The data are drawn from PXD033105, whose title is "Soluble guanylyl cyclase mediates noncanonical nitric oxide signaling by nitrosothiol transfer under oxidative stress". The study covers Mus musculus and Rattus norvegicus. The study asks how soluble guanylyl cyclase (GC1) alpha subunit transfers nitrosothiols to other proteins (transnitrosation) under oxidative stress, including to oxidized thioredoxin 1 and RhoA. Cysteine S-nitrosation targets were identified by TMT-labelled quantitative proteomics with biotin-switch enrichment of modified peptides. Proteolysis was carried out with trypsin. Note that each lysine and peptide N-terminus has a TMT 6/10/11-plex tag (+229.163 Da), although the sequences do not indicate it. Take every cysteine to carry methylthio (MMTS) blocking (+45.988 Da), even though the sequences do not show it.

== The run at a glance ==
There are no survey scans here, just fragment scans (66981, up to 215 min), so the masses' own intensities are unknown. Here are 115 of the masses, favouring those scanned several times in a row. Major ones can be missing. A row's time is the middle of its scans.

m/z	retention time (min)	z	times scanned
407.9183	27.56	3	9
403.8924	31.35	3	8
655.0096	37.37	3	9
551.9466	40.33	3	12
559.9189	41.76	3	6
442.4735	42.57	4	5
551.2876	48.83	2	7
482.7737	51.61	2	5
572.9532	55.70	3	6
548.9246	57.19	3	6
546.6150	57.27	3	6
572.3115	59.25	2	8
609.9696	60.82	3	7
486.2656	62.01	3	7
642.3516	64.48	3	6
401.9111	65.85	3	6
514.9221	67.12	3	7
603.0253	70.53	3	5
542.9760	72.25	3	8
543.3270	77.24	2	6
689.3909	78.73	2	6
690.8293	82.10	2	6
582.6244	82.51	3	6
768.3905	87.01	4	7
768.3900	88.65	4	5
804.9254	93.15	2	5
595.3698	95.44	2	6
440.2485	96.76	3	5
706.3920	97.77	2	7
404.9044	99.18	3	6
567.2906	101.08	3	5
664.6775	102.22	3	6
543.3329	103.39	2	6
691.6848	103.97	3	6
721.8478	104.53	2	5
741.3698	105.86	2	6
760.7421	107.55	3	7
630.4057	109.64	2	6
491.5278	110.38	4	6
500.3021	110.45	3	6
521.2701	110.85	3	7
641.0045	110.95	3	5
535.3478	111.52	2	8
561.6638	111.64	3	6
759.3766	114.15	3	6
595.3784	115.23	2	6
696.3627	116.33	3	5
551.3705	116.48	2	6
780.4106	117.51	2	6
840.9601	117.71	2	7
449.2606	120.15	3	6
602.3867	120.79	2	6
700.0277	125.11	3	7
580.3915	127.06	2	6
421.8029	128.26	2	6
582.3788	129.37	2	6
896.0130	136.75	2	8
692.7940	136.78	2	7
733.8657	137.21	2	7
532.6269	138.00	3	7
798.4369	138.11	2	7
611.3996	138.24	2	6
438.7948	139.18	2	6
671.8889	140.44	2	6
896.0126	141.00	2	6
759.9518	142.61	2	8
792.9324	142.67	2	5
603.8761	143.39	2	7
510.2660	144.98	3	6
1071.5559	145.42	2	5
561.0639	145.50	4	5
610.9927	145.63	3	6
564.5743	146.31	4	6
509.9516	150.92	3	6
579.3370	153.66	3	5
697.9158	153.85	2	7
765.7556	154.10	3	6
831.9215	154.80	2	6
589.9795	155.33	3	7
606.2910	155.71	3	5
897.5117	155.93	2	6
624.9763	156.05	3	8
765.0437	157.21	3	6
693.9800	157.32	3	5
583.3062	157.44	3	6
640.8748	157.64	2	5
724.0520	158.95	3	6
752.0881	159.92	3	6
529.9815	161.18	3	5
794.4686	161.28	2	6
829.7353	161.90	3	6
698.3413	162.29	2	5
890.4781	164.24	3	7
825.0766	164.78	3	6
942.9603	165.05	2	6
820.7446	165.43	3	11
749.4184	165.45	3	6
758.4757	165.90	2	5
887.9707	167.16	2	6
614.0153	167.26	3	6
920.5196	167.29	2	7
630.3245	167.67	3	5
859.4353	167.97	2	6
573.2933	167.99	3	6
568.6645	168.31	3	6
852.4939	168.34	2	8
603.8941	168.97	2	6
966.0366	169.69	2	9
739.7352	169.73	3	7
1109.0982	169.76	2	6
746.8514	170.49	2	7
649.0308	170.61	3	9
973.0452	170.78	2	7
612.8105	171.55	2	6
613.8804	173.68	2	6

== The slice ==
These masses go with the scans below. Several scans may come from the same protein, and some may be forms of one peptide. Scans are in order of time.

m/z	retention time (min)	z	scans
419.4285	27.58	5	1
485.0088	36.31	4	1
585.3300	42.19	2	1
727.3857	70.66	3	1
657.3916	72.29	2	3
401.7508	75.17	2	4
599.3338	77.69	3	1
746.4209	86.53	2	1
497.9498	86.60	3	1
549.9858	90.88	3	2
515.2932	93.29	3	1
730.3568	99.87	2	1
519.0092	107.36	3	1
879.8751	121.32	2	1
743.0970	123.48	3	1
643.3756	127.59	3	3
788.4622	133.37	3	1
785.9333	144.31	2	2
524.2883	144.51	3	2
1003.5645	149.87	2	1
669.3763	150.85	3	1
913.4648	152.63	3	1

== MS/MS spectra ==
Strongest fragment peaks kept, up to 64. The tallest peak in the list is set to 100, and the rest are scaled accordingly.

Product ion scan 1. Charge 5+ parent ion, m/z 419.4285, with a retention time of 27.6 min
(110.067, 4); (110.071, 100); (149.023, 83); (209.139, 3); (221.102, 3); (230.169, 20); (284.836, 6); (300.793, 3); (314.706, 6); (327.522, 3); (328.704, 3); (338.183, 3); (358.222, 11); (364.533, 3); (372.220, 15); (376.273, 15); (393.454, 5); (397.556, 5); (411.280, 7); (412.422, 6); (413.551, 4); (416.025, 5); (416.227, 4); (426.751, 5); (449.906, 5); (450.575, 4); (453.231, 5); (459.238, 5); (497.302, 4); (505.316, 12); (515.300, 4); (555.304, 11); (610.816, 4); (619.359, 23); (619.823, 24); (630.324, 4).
Top candidate: RGAAASHTQEHVNEK (99%)
From: Calpastatin (Cast, P27321, Rattus norvegicus)
Fragment assignments:
  376.273 y1
  505.316 y2
  619.359 y3
  328.704 b5++
  372.220 b6++
  555.304 b9++
  619.823 b10++
  413.551 b10+++
  459.238 b11+++
  497.302 b3-NH3
  610.816 b10-H2O++
  416.025 p-NH3^5
  110.071 H immonium
  230.169 whole tag
  416.227 p-NH3^5 iso1

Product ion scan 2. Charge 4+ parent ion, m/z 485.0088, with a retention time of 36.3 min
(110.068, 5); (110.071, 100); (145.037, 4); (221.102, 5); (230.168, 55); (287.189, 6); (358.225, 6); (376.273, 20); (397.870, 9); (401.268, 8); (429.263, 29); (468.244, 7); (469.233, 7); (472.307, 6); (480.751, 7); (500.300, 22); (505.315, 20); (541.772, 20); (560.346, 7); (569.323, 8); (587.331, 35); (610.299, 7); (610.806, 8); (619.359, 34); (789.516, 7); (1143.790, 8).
Compared with scan 1, the neutral mass is about 156.10 Da lighter. The peaks in common include that scan's y1, y2 and y3. Moved by the same mass, divided by the ion's charge: scan 1's b10++ to 541.772 (b9++ here).
Top candidate: GAAASHTQEHVNEK (99%)
From: Calpastatin (Cast, P27321, Rattus norvegicus)
Fragment assignments:
  376.273 y1
  505.315 y2
  619.359 y3
  287.189 b1
  358.225 b2
  429.263 b3
  500.300 b4
  587.331 b5
  541.772 b9++
  610.299 b10++
  569.323 b5-H2O
  468.244 b8-H2O++
  401.268 a3
  472.307 a4
  480.751 p-NH3++++
  110.071 H immonium
  230.168 whole tag
  610.806 b10++ iso1

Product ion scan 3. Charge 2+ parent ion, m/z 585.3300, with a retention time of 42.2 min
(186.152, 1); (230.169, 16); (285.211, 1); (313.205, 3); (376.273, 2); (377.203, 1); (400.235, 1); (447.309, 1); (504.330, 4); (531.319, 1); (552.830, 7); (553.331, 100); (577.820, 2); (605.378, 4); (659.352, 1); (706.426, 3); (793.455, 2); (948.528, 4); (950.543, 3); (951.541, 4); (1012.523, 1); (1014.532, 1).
Top candidate: M[Oxidation]STTGAK (90%)
From: Calpastatin (Cast, P27321, Rattus norvegicus)
Fragment assignments:
  376.273 y1
  447.309 y2
  504.330 y3
  605.378 y4
  706.426 y5
  793.455 y6
  377.203 b1
  400.235 b2-CH4SO
  659.352 b5-CH4SO
  553.331 p-CH4SO++
  230.169 whole tag

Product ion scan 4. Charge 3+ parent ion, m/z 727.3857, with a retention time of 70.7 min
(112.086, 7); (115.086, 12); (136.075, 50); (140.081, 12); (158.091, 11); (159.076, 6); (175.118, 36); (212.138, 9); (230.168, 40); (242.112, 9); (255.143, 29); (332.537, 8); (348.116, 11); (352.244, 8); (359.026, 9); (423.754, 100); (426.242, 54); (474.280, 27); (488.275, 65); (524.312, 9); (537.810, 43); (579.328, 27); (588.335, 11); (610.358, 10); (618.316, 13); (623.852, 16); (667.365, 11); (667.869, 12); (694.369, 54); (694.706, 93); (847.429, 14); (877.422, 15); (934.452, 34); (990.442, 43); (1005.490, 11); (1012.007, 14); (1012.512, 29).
Top candidate: KGSDEVTASSAATGTSPR (90%)
From: Calpastatin (Cast, P27321, Rattus norvegicus)
Fragment assignments:
  175.118 y1
  618.316 y6
  847.429 y9
  934.452 y10
  1005.490 y11
  423.754 b4++
  488.275 b5++
  537.810 b6++
  588.335 b7++
  623.852 b8++
  667.365 b9++
  158.091 y1-NH3
  255.143 y2-NH3
  579.328 b7-H2O++
  159.076 int AS
  112.086 R-NH3 immonium
  230.168 whole tag
  667.869 b9++ iso1

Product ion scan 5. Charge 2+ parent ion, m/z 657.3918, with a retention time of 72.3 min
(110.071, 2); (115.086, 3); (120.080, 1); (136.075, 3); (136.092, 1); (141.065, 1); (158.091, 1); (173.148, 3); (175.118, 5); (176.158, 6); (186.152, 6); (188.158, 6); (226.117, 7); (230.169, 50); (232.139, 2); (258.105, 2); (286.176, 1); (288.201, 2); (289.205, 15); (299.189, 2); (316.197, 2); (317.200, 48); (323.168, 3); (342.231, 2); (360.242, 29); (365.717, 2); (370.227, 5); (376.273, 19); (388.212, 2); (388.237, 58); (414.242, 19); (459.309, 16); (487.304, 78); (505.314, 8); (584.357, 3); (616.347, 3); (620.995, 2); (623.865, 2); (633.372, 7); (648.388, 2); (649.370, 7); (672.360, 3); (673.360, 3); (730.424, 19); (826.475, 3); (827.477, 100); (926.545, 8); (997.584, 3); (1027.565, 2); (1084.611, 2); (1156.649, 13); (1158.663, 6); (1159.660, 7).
Top candidate: SAVPPQEK (99%)
From: Calpastatin (Cast, P27321, Rattus norvegicus)
Fragment assignments:
  376.273 y1
  505.314 y2
  633.372 y3
  730.424 y4
  365.717 y4++
  827.477 y5
  414.242 y5++
  926.545 y6
  997.584 y7
  317.200 b1
  388.237 b2
  487.304 b3
  584.357 b4
  616.347 y3-NH3
  370.227 b2-H2O
  289.205 a1
  360.242 a2
  459.309 a3
  648.388 p-H2O++
  226.117 int PQ
  258.105 int QE
  323.168 int PPQ
  230.169 whole tag

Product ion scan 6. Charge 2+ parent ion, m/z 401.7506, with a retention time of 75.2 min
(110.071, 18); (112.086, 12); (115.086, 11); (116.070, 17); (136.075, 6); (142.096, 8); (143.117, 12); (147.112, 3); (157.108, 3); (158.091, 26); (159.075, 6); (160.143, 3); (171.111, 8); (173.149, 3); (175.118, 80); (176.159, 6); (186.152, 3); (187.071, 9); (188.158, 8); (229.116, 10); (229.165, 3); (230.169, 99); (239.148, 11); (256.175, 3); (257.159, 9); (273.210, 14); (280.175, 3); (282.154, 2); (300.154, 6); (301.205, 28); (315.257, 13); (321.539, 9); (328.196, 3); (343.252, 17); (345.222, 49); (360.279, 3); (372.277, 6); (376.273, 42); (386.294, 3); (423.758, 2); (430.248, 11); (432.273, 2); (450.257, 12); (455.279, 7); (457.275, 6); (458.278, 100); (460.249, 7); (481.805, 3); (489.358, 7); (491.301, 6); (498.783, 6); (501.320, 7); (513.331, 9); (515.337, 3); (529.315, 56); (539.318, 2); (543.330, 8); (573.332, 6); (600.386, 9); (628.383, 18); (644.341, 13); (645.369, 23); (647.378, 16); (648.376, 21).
Top candidate: none found

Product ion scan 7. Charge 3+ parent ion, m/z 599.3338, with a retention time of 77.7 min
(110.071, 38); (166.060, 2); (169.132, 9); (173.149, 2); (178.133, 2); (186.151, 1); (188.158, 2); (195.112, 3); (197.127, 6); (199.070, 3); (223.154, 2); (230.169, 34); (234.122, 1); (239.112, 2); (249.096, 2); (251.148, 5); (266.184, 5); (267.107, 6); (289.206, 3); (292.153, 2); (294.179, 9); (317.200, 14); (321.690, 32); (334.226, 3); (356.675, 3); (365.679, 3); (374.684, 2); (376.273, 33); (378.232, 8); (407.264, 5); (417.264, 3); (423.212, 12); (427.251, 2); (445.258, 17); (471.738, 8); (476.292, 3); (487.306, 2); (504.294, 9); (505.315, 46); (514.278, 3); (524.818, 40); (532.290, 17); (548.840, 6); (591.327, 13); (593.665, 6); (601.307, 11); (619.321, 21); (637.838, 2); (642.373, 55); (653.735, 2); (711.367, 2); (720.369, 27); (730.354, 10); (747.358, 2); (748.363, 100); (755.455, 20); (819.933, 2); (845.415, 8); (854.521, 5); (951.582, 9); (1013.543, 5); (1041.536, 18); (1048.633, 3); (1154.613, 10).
Top candidate: SQSSEPPVIHEK (99%)
From: Calpastatin (Cast, P27321, Rattus norvegicus)
Fragment assignments:
  376.273 y1
  505.315 y2
  642.373 y3
  321.690 y3++
  755.455 y4
  378.232 y4++
  854.521 y5
  951.582 y6
  476.292 y6++
  1048.633 y7
  524.818 y7++
  317.200 b1
  445.258 b2
  532.290 b3
  619.321 b4
  748.363 b5
  845.415 b6
  1041.536 b8
  1154.613 b9
  487.306 y2-H2O
  427.251 b2-H2O
  514.278 b3-H2O
  601.307 b4-H2O
  730.354 b5-H2O
  289.206 a1
  417.264 a2
  504.294 a3
  591.327 a4
  720.369 a5
  1013.543 a8
  169.132 int PV-CO
  195.112 int PP
  197.127 int PV
  223.154 int IH-CO
  239.112 int HE-CO
  249.096 int HE-H2O
  251.148 int IH
  267.107 int HE
  294.179 int PPV
  407.264 int PPVI
  110.071 H immonium
  230.169 whole tag

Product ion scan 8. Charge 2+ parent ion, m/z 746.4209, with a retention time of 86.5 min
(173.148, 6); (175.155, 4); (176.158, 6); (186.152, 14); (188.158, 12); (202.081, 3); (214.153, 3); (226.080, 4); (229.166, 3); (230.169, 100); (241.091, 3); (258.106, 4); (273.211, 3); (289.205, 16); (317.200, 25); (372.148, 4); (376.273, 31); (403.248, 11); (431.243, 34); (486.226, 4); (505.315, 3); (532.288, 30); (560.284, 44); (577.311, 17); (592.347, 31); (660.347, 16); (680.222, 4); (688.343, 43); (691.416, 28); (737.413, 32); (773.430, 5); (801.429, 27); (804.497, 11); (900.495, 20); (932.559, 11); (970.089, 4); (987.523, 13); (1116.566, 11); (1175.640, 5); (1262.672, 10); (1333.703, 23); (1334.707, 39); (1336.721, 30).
Top candidate: SNEQIVSEK (99%)
From: Calpastatin (Cast, P27321, Rattus norvegicus)
Fragment assignments:
  376.273 y1
  505.315 y2
  592.347 y3
  691.416 y4
  804.497 y5
  932.559 y6
  1175.640 y8
  317.200 b1
  431.243 b2
  560.284 b3
  688.343 b4
  801.429 b5
  900.495 b6
  987.523 b7
  1116.566 b8
  289.205 a1
  403.248 a2
  532.288 a3
  660.347 a4
  773.430 a5
  737.413 p-H2O++
  258.106 int EQ
  372.148 int NEQ
  230.169 whole tag

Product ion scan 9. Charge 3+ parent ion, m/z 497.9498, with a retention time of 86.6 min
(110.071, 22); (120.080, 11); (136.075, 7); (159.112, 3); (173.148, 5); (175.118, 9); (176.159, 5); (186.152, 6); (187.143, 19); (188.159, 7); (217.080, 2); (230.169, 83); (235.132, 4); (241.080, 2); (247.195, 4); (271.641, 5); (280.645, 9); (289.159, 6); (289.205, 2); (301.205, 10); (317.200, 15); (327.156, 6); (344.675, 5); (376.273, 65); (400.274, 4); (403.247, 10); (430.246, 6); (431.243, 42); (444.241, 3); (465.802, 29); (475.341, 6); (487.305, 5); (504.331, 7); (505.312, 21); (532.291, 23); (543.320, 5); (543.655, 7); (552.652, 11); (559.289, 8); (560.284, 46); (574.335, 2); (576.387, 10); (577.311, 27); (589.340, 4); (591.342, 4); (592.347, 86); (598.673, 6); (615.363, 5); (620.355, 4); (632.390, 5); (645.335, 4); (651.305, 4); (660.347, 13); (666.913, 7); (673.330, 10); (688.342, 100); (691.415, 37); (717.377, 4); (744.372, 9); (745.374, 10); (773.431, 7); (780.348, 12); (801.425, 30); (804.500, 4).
Same neutral mass as scan 8, in a different charge state and at about the same time. The peaks in common include scan 8's b3, b4, b5, y1, y2, y3, y4 and y5.
Top candidate: SNEQIVSEK (99%)
From: Calpastatin (Cast, P27321, Rattus norvegicus)
Fragment assignments:
  376.273 y1
  505.312 y2
  592.347 y3
  691.415 y4
  804.500 y5
  317.200 b1
  431.243 b2
  560.284 b3
  688.342 b4
  801.425 b5
  487.305 y2-H2O
  574.335 y3-H2O
  289.205 a1
  403.247 a2
  532.291 a3
  660.347 a4
  773.431 a5
  217.080 int SE
  230.169 whole tag

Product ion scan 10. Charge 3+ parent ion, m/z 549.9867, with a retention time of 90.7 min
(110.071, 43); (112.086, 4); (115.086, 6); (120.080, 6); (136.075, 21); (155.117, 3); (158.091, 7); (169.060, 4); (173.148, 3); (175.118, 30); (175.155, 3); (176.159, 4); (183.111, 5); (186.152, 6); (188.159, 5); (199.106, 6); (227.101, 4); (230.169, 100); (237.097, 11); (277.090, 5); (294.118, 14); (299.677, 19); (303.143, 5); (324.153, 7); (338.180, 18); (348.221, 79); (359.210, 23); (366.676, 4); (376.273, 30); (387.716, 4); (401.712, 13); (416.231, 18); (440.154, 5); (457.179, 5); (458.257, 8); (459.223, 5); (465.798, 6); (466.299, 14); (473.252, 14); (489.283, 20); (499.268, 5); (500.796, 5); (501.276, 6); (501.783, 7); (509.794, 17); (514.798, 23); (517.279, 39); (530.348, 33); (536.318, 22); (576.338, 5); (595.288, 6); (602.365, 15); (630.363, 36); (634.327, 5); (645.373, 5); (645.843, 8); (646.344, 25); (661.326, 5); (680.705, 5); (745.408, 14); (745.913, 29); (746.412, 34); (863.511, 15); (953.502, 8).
Top candidate: EGTIPPEYRK (90%)
From: Calpastatin (Cast, P27321, Rattus norvegicus)
Fragment assignments:
  376.273 y1
  348.221 y3++
  509.794 y6++
  645.373 y9++
  359.210 b1
  416.231 b2
  517.279 b3
  630.363 b4
  953.502 b7
  501.276 y6-NH3++
  499.268 b3-H2O
  489.283 a3
  602.365 a4
  324.153 int PPE
  112.086 R-NH3 immonium
  136.075 Y immonium
  230.169 whole tag

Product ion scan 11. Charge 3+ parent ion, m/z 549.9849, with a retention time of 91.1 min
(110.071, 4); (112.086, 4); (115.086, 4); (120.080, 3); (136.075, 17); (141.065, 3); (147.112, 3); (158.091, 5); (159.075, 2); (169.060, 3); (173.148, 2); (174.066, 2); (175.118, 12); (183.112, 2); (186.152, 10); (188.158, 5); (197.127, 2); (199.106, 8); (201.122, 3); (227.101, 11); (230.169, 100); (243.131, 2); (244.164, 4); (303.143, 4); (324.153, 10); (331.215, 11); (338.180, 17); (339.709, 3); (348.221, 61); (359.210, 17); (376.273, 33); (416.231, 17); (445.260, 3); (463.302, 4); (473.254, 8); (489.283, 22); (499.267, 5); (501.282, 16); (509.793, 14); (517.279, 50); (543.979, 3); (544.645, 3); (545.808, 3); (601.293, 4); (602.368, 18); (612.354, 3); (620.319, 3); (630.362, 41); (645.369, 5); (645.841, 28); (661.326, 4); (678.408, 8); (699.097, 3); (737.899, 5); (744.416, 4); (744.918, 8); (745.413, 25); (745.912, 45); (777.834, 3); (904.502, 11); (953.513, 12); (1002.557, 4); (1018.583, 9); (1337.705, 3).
The same precursor as scan 10 and at about the same time. Recurring here: scan 10's b2, b3, b4, b7, y1, y3++, y6++ and y9++.
Top candidate: EGTIPPEYRK (98%)
From: Calpastatin (Cast, P27321, Rattus norvegicus)
Fragment assignments:
  376.273 y1
  348.221 y3++
  1018.583 y6
  509.793 y6++
  645.369 y9++
  359.210 b1
  416.231 b2
  517.279 b3
  630.362 b4
  953.513 b7
  678.408 y3-NH3
  339.709 y3-NH3++
  904.502 y5-NH3
  501.282 y6-NH3++
  499.267 b3-H2O
  612.354 b4-H2O
  331.215 a1
  489.283 a3
  602.368 a4
  543.979 p-H2O+++
  141.065 int GT-H2O
  159.075 int GT
  199.106 int PE-CO
  227.101 int PE
  324.153 int PPE
  112.086 R-NH3 immonium
  136.075 Y immonium
  230.169 whole tag

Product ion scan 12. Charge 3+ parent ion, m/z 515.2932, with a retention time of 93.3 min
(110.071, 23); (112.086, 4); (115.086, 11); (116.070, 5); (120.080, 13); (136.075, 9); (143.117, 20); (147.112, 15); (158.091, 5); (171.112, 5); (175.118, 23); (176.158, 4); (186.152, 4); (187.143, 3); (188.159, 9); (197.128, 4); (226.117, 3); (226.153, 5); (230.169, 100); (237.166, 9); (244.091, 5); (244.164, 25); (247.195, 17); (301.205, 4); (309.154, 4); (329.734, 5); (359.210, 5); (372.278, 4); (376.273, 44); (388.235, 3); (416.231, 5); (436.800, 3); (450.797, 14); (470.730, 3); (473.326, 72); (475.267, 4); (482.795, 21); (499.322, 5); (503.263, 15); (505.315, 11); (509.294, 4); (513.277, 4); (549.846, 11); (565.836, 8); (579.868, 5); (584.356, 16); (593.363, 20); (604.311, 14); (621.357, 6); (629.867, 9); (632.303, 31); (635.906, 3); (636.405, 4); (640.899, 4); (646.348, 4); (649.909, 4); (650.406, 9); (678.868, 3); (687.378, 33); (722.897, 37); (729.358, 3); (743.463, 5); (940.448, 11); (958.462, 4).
Top candidate: EGSEPQTLPK (99%)
From: Calpastatin (Cast, P27321, Rattus norvegicus)
Fragment assignments:
  376.273 y1
  473.326 y2
  237.166 y2++
  359.210 b1
  416.231 b2
  503.263 b3
  632.303 b4
  729.358 b5
  958.462 b7
  940.448 b7-H2O
  388.235 a2
  475.267 a3
  604.311 a4
  230.169 whole tag

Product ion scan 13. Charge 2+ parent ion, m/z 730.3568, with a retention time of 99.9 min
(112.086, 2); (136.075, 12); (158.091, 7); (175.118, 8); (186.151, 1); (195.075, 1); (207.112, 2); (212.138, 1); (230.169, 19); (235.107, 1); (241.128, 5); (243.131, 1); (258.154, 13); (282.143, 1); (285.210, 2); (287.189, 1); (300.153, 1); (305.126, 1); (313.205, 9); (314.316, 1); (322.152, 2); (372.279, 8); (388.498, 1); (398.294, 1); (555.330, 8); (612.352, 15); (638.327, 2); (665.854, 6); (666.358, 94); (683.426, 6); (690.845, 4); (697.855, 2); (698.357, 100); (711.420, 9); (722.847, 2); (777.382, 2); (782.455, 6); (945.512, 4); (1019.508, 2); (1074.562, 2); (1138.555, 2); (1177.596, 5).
Top candidate: unknown

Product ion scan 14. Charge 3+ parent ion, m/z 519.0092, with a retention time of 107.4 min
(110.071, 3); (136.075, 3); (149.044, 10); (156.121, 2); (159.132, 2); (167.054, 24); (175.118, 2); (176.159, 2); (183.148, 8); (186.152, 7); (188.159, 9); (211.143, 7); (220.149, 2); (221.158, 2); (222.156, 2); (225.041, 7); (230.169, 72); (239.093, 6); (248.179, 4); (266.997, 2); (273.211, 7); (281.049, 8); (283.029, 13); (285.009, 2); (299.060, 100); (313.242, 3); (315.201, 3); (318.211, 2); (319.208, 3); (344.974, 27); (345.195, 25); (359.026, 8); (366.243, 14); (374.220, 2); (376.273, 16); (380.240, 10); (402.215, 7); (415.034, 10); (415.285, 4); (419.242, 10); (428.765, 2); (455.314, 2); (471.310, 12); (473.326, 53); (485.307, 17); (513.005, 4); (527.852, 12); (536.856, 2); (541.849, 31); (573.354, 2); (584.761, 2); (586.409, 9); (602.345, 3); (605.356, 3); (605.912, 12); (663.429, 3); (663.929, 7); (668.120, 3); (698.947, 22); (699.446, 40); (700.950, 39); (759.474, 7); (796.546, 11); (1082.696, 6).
Top candidate: DGKPLLPK (99%)
From: Calpastatin (Cast, P27321, Rattus norvegicus)
Fragment assignments:
  376.273 y1
  473.326 y2
  586.409 y3
  796.546 y5
  605.912 y7++
  345.195 b1
  402.215 b2
  759.474 b3
  380.240 b3++
  428.765 b4++
  485.307 b5++
  1082.696 b6
  541.849 b6++
  455.314 y2-H2O
  374.220 a2
  513.005 p-H2O+++
  230.169 whole tag

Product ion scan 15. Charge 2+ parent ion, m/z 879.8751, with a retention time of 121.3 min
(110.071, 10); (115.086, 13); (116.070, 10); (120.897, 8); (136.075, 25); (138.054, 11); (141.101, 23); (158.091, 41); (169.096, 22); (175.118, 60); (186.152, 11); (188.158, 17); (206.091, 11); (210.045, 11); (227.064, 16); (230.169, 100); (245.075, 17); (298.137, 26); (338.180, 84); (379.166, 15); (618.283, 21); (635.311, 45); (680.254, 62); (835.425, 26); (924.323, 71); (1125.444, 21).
Top candidate: CGEDEDTVPAEYR (99%)
From: Calpastatin (Cast, P27321, Rattus norvegicus)
Fragment assignments:
  175.118 y1
  338.180 y2
  635.311 y5
  835.425 y7
  379.166 b1
  680.254 b4
  924.323 b6
  158.091 y1-NH3
  618.283 y5-NH3
  141.101 int PA-CO
  169.096 int PA
  227.064 int ED-H2O
  245.075 int ED
  298.137 int PAE
  136.075 Y immonium
  230.169 whole tag

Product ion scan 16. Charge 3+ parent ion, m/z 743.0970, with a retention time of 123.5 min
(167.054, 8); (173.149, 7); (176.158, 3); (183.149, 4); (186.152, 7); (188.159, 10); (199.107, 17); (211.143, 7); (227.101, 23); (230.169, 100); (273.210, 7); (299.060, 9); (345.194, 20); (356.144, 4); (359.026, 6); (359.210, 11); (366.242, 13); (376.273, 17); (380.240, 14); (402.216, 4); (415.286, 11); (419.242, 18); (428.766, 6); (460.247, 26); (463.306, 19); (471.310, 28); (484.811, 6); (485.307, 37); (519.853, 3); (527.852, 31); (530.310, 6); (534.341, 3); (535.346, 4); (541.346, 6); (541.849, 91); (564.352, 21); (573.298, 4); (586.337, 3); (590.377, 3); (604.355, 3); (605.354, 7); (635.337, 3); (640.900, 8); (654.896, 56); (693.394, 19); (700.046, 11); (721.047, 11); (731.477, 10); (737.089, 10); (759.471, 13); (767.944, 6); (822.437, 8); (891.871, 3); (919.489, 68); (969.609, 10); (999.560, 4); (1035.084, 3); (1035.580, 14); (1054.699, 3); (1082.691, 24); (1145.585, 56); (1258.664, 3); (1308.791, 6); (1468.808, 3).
Top candidate: DGKPLLPEPEETSK (99%)
From: Calpastatin (Cast, P27321, Rattus norvegicus)
Fragment assignments:
  376.273 y1
  463.306 y2
  564.352 y3
  693.394 y4
  822.437 y5
  919.489 y6
  460.247 y6++
  1145.585 y8
  573.298 y8++
  1258.664 y9
  1468.808 y11
  345.194 b1
  402.216 b2
  759.471 b3
  380.240 b3++
  428.766 b4++
  969.609 b5
  485.307 b5++
  1082.691 b6
  541.849 b6++
  590.377 b7++
  1308.791 b8
  654.896 b8++
  767.944 b10++
  731.477 a3
  1054.699 a6
  737.089 p-H2O+++
  183.149 int PL-CO
  199.107 int PE-CO
  211.143 int PL
  227.101 int PE
  356.144 int EPE
  415.286 int GK
  230.169 whole tag

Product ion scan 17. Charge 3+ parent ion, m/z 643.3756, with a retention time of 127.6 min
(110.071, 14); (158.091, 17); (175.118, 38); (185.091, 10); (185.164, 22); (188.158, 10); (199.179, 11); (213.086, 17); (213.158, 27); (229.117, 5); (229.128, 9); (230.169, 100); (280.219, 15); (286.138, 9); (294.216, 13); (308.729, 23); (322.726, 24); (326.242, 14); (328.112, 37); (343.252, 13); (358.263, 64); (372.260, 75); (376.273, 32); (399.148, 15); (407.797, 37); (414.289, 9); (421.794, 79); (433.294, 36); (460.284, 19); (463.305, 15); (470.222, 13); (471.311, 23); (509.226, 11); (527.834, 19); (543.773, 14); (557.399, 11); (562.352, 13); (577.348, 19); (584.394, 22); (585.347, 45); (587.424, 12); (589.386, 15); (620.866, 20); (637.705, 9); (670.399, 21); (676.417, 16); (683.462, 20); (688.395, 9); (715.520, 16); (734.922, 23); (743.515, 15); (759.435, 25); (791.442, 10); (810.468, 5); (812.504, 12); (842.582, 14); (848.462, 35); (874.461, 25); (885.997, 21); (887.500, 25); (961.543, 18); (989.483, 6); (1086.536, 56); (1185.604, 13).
Top candidate: KGVVPDDAVETLAR (99%)
From: Calpastatin (Cast, P27321, Rattus norvegicus)
Fragment assignments:
  175.118 y1
  460.284 y4
  688.395 y6
  759.435 y7
  874.461 y8
  989.483 y9
  1086.536 y10
  543.773 y10++
  1185.604 y11
  587.424 b1
  294.216 b1++
  322.726 b2++
  743.515 b3
  372.260 b3++
  842.582 b4
  421.794 b4++
  527.834 b6++
  585.347 b7++
  620.866 b8++
  670.399 b9++
  734.922 b10++
  158.091 y1-NH3
  229.128 y2-NH3
  715.520 a3
  637.705 p-NH3+++
  185.091 int PD-CO
  213.086 int PD
  229.117 int VE
  286.138 int DAV
  328.112 int PDD
  399.148 int PDDA
  230.169 whole tag

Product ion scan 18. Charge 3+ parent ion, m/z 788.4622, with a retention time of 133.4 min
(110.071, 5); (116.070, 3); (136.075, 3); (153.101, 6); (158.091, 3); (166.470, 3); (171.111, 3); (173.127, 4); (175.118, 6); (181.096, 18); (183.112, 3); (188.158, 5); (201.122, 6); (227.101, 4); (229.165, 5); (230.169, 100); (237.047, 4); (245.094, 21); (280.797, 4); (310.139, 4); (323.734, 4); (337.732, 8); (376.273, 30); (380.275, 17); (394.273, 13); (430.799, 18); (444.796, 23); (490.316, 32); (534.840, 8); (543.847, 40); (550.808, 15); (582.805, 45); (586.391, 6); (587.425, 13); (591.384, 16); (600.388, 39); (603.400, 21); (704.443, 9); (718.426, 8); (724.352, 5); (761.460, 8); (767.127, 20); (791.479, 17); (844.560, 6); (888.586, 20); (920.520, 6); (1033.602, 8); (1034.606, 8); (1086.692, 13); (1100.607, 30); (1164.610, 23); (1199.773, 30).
Top candidate: KSLTPTLPM[Oxidation]ESTLNK (99%)
From: Calpastatin (Cast, P27321, Rattus norvegicus)
Fragment assignments:
  376.273 y1
  490.316 y2
  603.400 y3
  704.443 y4
  791.479 y5
  920.520 y6
  1164.610 y8
  582.805 y8++
  587.425 b1
  337.732 b2++
  394.273 b3++
  888.586 b4
  444.796 b4++
  1086.692 b6
  543.847 b6++
  1199.773 b7
  600.388 b7++
  1100.607 y8-CH4SO
  550.808 y8-CH4SO++
  534.840 b6-H2O++
  591.384 b7-H2O++
  767.127 p-CH4SO+++
  173.127 int SL-CO
  183.112 int SL-H2O
  201.122 int SL
  245.094 int PM[Oxidation]
  230.169 whole tag

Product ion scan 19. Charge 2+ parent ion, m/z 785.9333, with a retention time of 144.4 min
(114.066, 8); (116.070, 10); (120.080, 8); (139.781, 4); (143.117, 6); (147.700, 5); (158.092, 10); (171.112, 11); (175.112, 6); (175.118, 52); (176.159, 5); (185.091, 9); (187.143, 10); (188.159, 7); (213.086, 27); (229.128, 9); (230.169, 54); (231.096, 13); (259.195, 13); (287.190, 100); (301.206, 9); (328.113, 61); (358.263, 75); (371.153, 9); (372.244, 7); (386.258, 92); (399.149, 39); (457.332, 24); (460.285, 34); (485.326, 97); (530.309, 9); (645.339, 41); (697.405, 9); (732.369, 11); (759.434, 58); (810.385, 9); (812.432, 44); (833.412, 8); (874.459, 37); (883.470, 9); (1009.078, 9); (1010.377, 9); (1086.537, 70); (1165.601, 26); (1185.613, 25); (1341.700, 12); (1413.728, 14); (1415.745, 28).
Compared with scan 17, this peptide measures about 357.25 Da lighter. The peaks in common include scan 17's y1, y4, y7, y8, y10 and y11. Shifted by that mass: scan 17's b3 to 386.258 (b2 here), b4 to 485.326 (b3 here).
Top candidate: GVVPDDAVETLAR (99%)
From: Calpastatin (Cast, P27321, Rattus norvegicus)
Fragment assignments:
  175.118 y1
  460.285 y4
  759.434 y7
  874.459 y8
  1086.537 y10
  1185.613 y11
  287.190 b1
  386.258 b2
  485.326 b3
  697.405 b5
  812.432 b6
  883.470 b7
  158.092 y1-NH3
  229.128 y2-NH3
  259.195 a1
  358.263 a2
  457.332 a3
  143.117 int AV-CO
  171.112 int AV
  185.091 int PD-CO
  213.086 int PD
  231.096 int ET
  328.113 int PDD
  399.149 int PDDA
  230.169 whole tag

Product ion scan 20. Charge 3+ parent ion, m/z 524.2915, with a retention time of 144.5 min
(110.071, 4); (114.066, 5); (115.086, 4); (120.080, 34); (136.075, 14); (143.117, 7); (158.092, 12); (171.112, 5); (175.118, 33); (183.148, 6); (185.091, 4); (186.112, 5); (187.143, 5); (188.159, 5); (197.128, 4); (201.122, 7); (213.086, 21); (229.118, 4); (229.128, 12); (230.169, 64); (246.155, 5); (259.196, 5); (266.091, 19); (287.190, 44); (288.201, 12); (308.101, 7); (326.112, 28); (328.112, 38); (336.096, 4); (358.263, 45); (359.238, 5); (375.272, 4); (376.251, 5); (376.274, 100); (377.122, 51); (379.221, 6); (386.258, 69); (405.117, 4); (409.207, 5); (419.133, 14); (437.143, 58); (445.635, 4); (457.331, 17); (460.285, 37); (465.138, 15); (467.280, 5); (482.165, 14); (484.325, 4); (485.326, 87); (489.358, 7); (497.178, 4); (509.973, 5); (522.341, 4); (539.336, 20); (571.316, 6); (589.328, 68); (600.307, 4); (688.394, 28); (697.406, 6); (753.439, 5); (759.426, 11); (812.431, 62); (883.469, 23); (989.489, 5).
Same neutral mass as scan 19, in a different charge state and at about the same time. Shared peaks include scan 19's b2, b3, b5, b6, b7, y1, y4 and y7.
Top candidate: GVVPDDAVETLAR (99%)
From: Calpastatin (Cast, P27321, Rattus norvegicus)
Fragment assignments:
  175.118 y1
  246.155 y2
  359.238 y3
  460.285 y4
  589.328 y5
  688.394 y6
  759.426 y7
  989.489 y9
  287.190 b1
  386.258 b2
  485.326 b3
  697.406 b5
  812.431 b6
  883.469 b7
  158.092 y1-NH3
  229.128 y2-NH3
  571.316 y5-H2O
  259.196 a1
  358.263 a2
  457.331 a3
  143.117 int AV-CO
  171.112 int AV
  185.091 int PD-CO
  197.128 int VP
  201.122 int VE-CO
  213.086 int PD
  229.118 int VE
  328.112 int PDD
  230.169 whole tag

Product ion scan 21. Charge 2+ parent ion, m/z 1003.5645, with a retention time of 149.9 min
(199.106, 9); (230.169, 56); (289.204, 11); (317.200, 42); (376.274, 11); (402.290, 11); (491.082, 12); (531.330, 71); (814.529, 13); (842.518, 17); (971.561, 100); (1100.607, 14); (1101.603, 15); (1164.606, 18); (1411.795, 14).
Compared with scan 18, the neutral mass is about 357.25 Da lighter. The peaks in common include that scan's y1 and y8. Shifted by that mass: scan 18's b4 to 531.330 (b3 here), b7 to 842.518 (b6 here).
Top candidate: SLTPTLPM[Oxidation]ESTLNK (90%)
From: Calpastatin (Cast, P27321, Rattus norvegicus)
Fragment assignments:
  376.274 y1
  1164.606 y8
  317.200 b1
  531.330 b3
  842.518 b6
  1100.607 y8-CH4SO
  1411.795 y11-CH4SO
  289.204 a1
  402.290 a2
  971.561 p-CH4SO++
  199.106 int TP
  230.169 whole tag
  1101.603 y8-CH4SO iso1

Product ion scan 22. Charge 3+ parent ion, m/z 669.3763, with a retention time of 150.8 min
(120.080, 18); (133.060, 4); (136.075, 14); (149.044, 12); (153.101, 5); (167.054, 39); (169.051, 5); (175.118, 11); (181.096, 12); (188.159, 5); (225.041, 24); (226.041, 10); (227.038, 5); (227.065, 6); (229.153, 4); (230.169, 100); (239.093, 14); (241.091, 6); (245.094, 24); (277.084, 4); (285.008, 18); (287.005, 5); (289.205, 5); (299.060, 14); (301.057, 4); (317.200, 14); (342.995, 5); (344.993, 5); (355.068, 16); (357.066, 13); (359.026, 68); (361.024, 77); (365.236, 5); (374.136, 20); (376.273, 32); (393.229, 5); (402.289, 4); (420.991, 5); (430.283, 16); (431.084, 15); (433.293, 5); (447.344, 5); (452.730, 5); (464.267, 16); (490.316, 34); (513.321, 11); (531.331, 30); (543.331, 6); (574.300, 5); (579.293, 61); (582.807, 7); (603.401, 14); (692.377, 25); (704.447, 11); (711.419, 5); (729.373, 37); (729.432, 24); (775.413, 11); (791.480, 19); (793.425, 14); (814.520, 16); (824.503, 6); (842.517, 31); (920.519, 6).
The same neutral mass as scan 21, in a different charge state. The peaks in common include that scan's b1, b3, b6 and y1.
Top candidate: SLTPTLPM[Oxidation]ESTLNK (99%)
From: Calpastatin (Cast, P27321, Rattus norvegicus)
Fragment assignments:
  376.273 y1
  490.316 y2
  603.401 y3
  704.447 y4
  791.480 y5
  920.519 y6
  582.807 y8++
  317.200 b1
  430.283 b2
  531.331 b3
  729.432 b5
  842.517 b6
  574.300 y8-NH3++
  513.321 b3-H2O
  711.419 b5-H2O
  824.503 b6-H2O
  289.205 a1
  402.289 a2
  814.520 a6
  374.136 int PM[Oxidation]E
  230.169 whole tag

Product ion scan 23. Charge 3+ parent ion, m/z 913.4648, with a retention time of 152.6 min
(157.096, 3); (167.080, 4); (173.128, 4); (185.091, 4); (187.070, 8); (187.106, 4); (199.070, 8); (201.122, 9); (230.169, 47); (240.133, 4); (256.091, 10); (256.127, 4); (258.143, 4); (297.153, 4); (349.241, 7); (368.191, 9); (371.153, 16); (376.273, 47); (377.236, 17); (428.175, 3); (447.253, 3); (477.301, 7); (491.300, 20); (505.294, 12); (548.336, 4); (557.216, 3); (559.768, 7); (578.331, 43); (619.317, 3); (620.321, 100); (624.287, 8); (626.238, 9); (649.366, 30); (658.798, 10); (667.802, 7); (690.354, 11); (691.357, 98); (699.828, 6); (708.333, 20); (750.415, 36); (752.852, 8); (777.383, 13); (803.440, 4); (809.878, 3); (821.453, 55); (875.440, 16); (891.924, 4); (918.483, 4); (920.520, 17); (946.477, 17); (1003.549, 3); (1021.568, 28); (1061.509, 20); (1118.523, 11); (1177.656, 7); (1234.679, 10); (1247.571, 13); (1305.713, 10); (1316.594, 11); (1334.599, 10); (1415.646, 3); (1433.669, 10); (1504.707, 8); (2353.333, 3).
Top candidate: FQDAPSADGESVAGGVTVATASDK (99%)
From: Calpastatin (Cast, P27321, Rattus norvegicus)
Fragment assignments:
  376.273 y1
  491.300 y2
  578.331 y3
  649.366 y4
  750.415 y5
  821.453 y6
  920.520 y7
  1021.568 y8
  1177.656 y10
  1234.679 y11
  1305.713 y12
  377.236 b1
  505.294 b2
  620.321 b3
  691.357 b4
  875.440 b6
  946.477 b7
  1061.509 b8
  1118.523 b9
  1247.571 b10
  1334.599 b11
  1433.669 b12
  1504.707 b13
  803.440 y6-H2O
  1003.549 y8-H2O
  1316.594 b11-H2O
  1415.646 b12-H2O
  349.241 a1
  477.301 a2
  918.483 a7
  157.096 int GV
  167.080 int PS-H2O
  173.128 int VT-CO
  185.091 int PS
  187.070 int DA
  187.106 int SV
  201.122 int VT
  240.133 int SVA-H2O
  256.127 int APS
  258.143 int SVA
  371.153 int DAPS
  428.175 int PSADG
  557.216 int PSADGE
  230.169 whole tag

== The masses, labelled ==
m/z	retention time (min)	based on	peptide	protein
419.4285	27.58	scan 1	RGAAASHTQEHVNEK	Cast
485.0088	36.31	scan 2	GAAASHTQEHVNEK	Cast
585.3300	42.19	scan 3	M[Oxidation]STTGAK	Cast
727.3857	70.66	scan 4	KGSDEVTASSAATGTSPR	Cast
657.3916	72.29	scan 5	SAVPPQEK	Cast
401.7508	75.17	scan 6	unknown	-
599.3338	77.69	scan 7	SQSSEPPVIHEK	Cast
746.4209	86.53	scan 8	SNEQIVSEK	Cast
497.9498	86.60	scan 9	SNEQIVSEK	Cast
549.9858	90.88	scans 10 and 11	EGTIPPEYRK	Cast
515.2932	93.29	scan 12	EGSEPQTLPK	Cast
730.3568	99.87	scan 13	unknown	-
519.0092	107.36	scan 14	DGKPLLPK	Cast
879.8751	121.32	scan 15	CGEDEDTVPAEYR	Cast
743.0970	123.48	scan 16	DGKPLLPEPEETSK	Cast
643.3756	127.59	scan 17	KGVVPDDAVETLAR	Cast
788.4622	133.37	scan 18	KSLTPTLPM[Oxidation]ESTLNK	Cast
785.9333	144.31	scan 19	GVVPDDAVETLAR	Cast
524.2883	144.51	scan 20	GVVPDDAVETLAR	Cast
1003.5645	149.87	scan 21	SLTPTLPM[Oxidation]ESTLNK	Cast
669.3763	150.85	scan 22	SLTPTLPM[Oxidation]ESTLNK	Cast
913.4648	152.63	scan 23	FQDAPSADGESVAGGVTVATASDK	Cast

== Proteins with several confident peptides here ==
- Scans 1, 2, 3, 4, 5, 7, 8, 9, 10, 11, 12, 14, 15, 16, 17, 18, 19, 20, 21, 22 and 23: 17 peptides of Calpastatin (Cast, P27321, Rattus norvegicus). These scans cover residues 16-30, 42-66, 75-86, 94-103, 122-130, 138-161, 170-184, 236-245, 307-314, 365-377, 385-398, 431-444 and 495-502 of its 713 residues.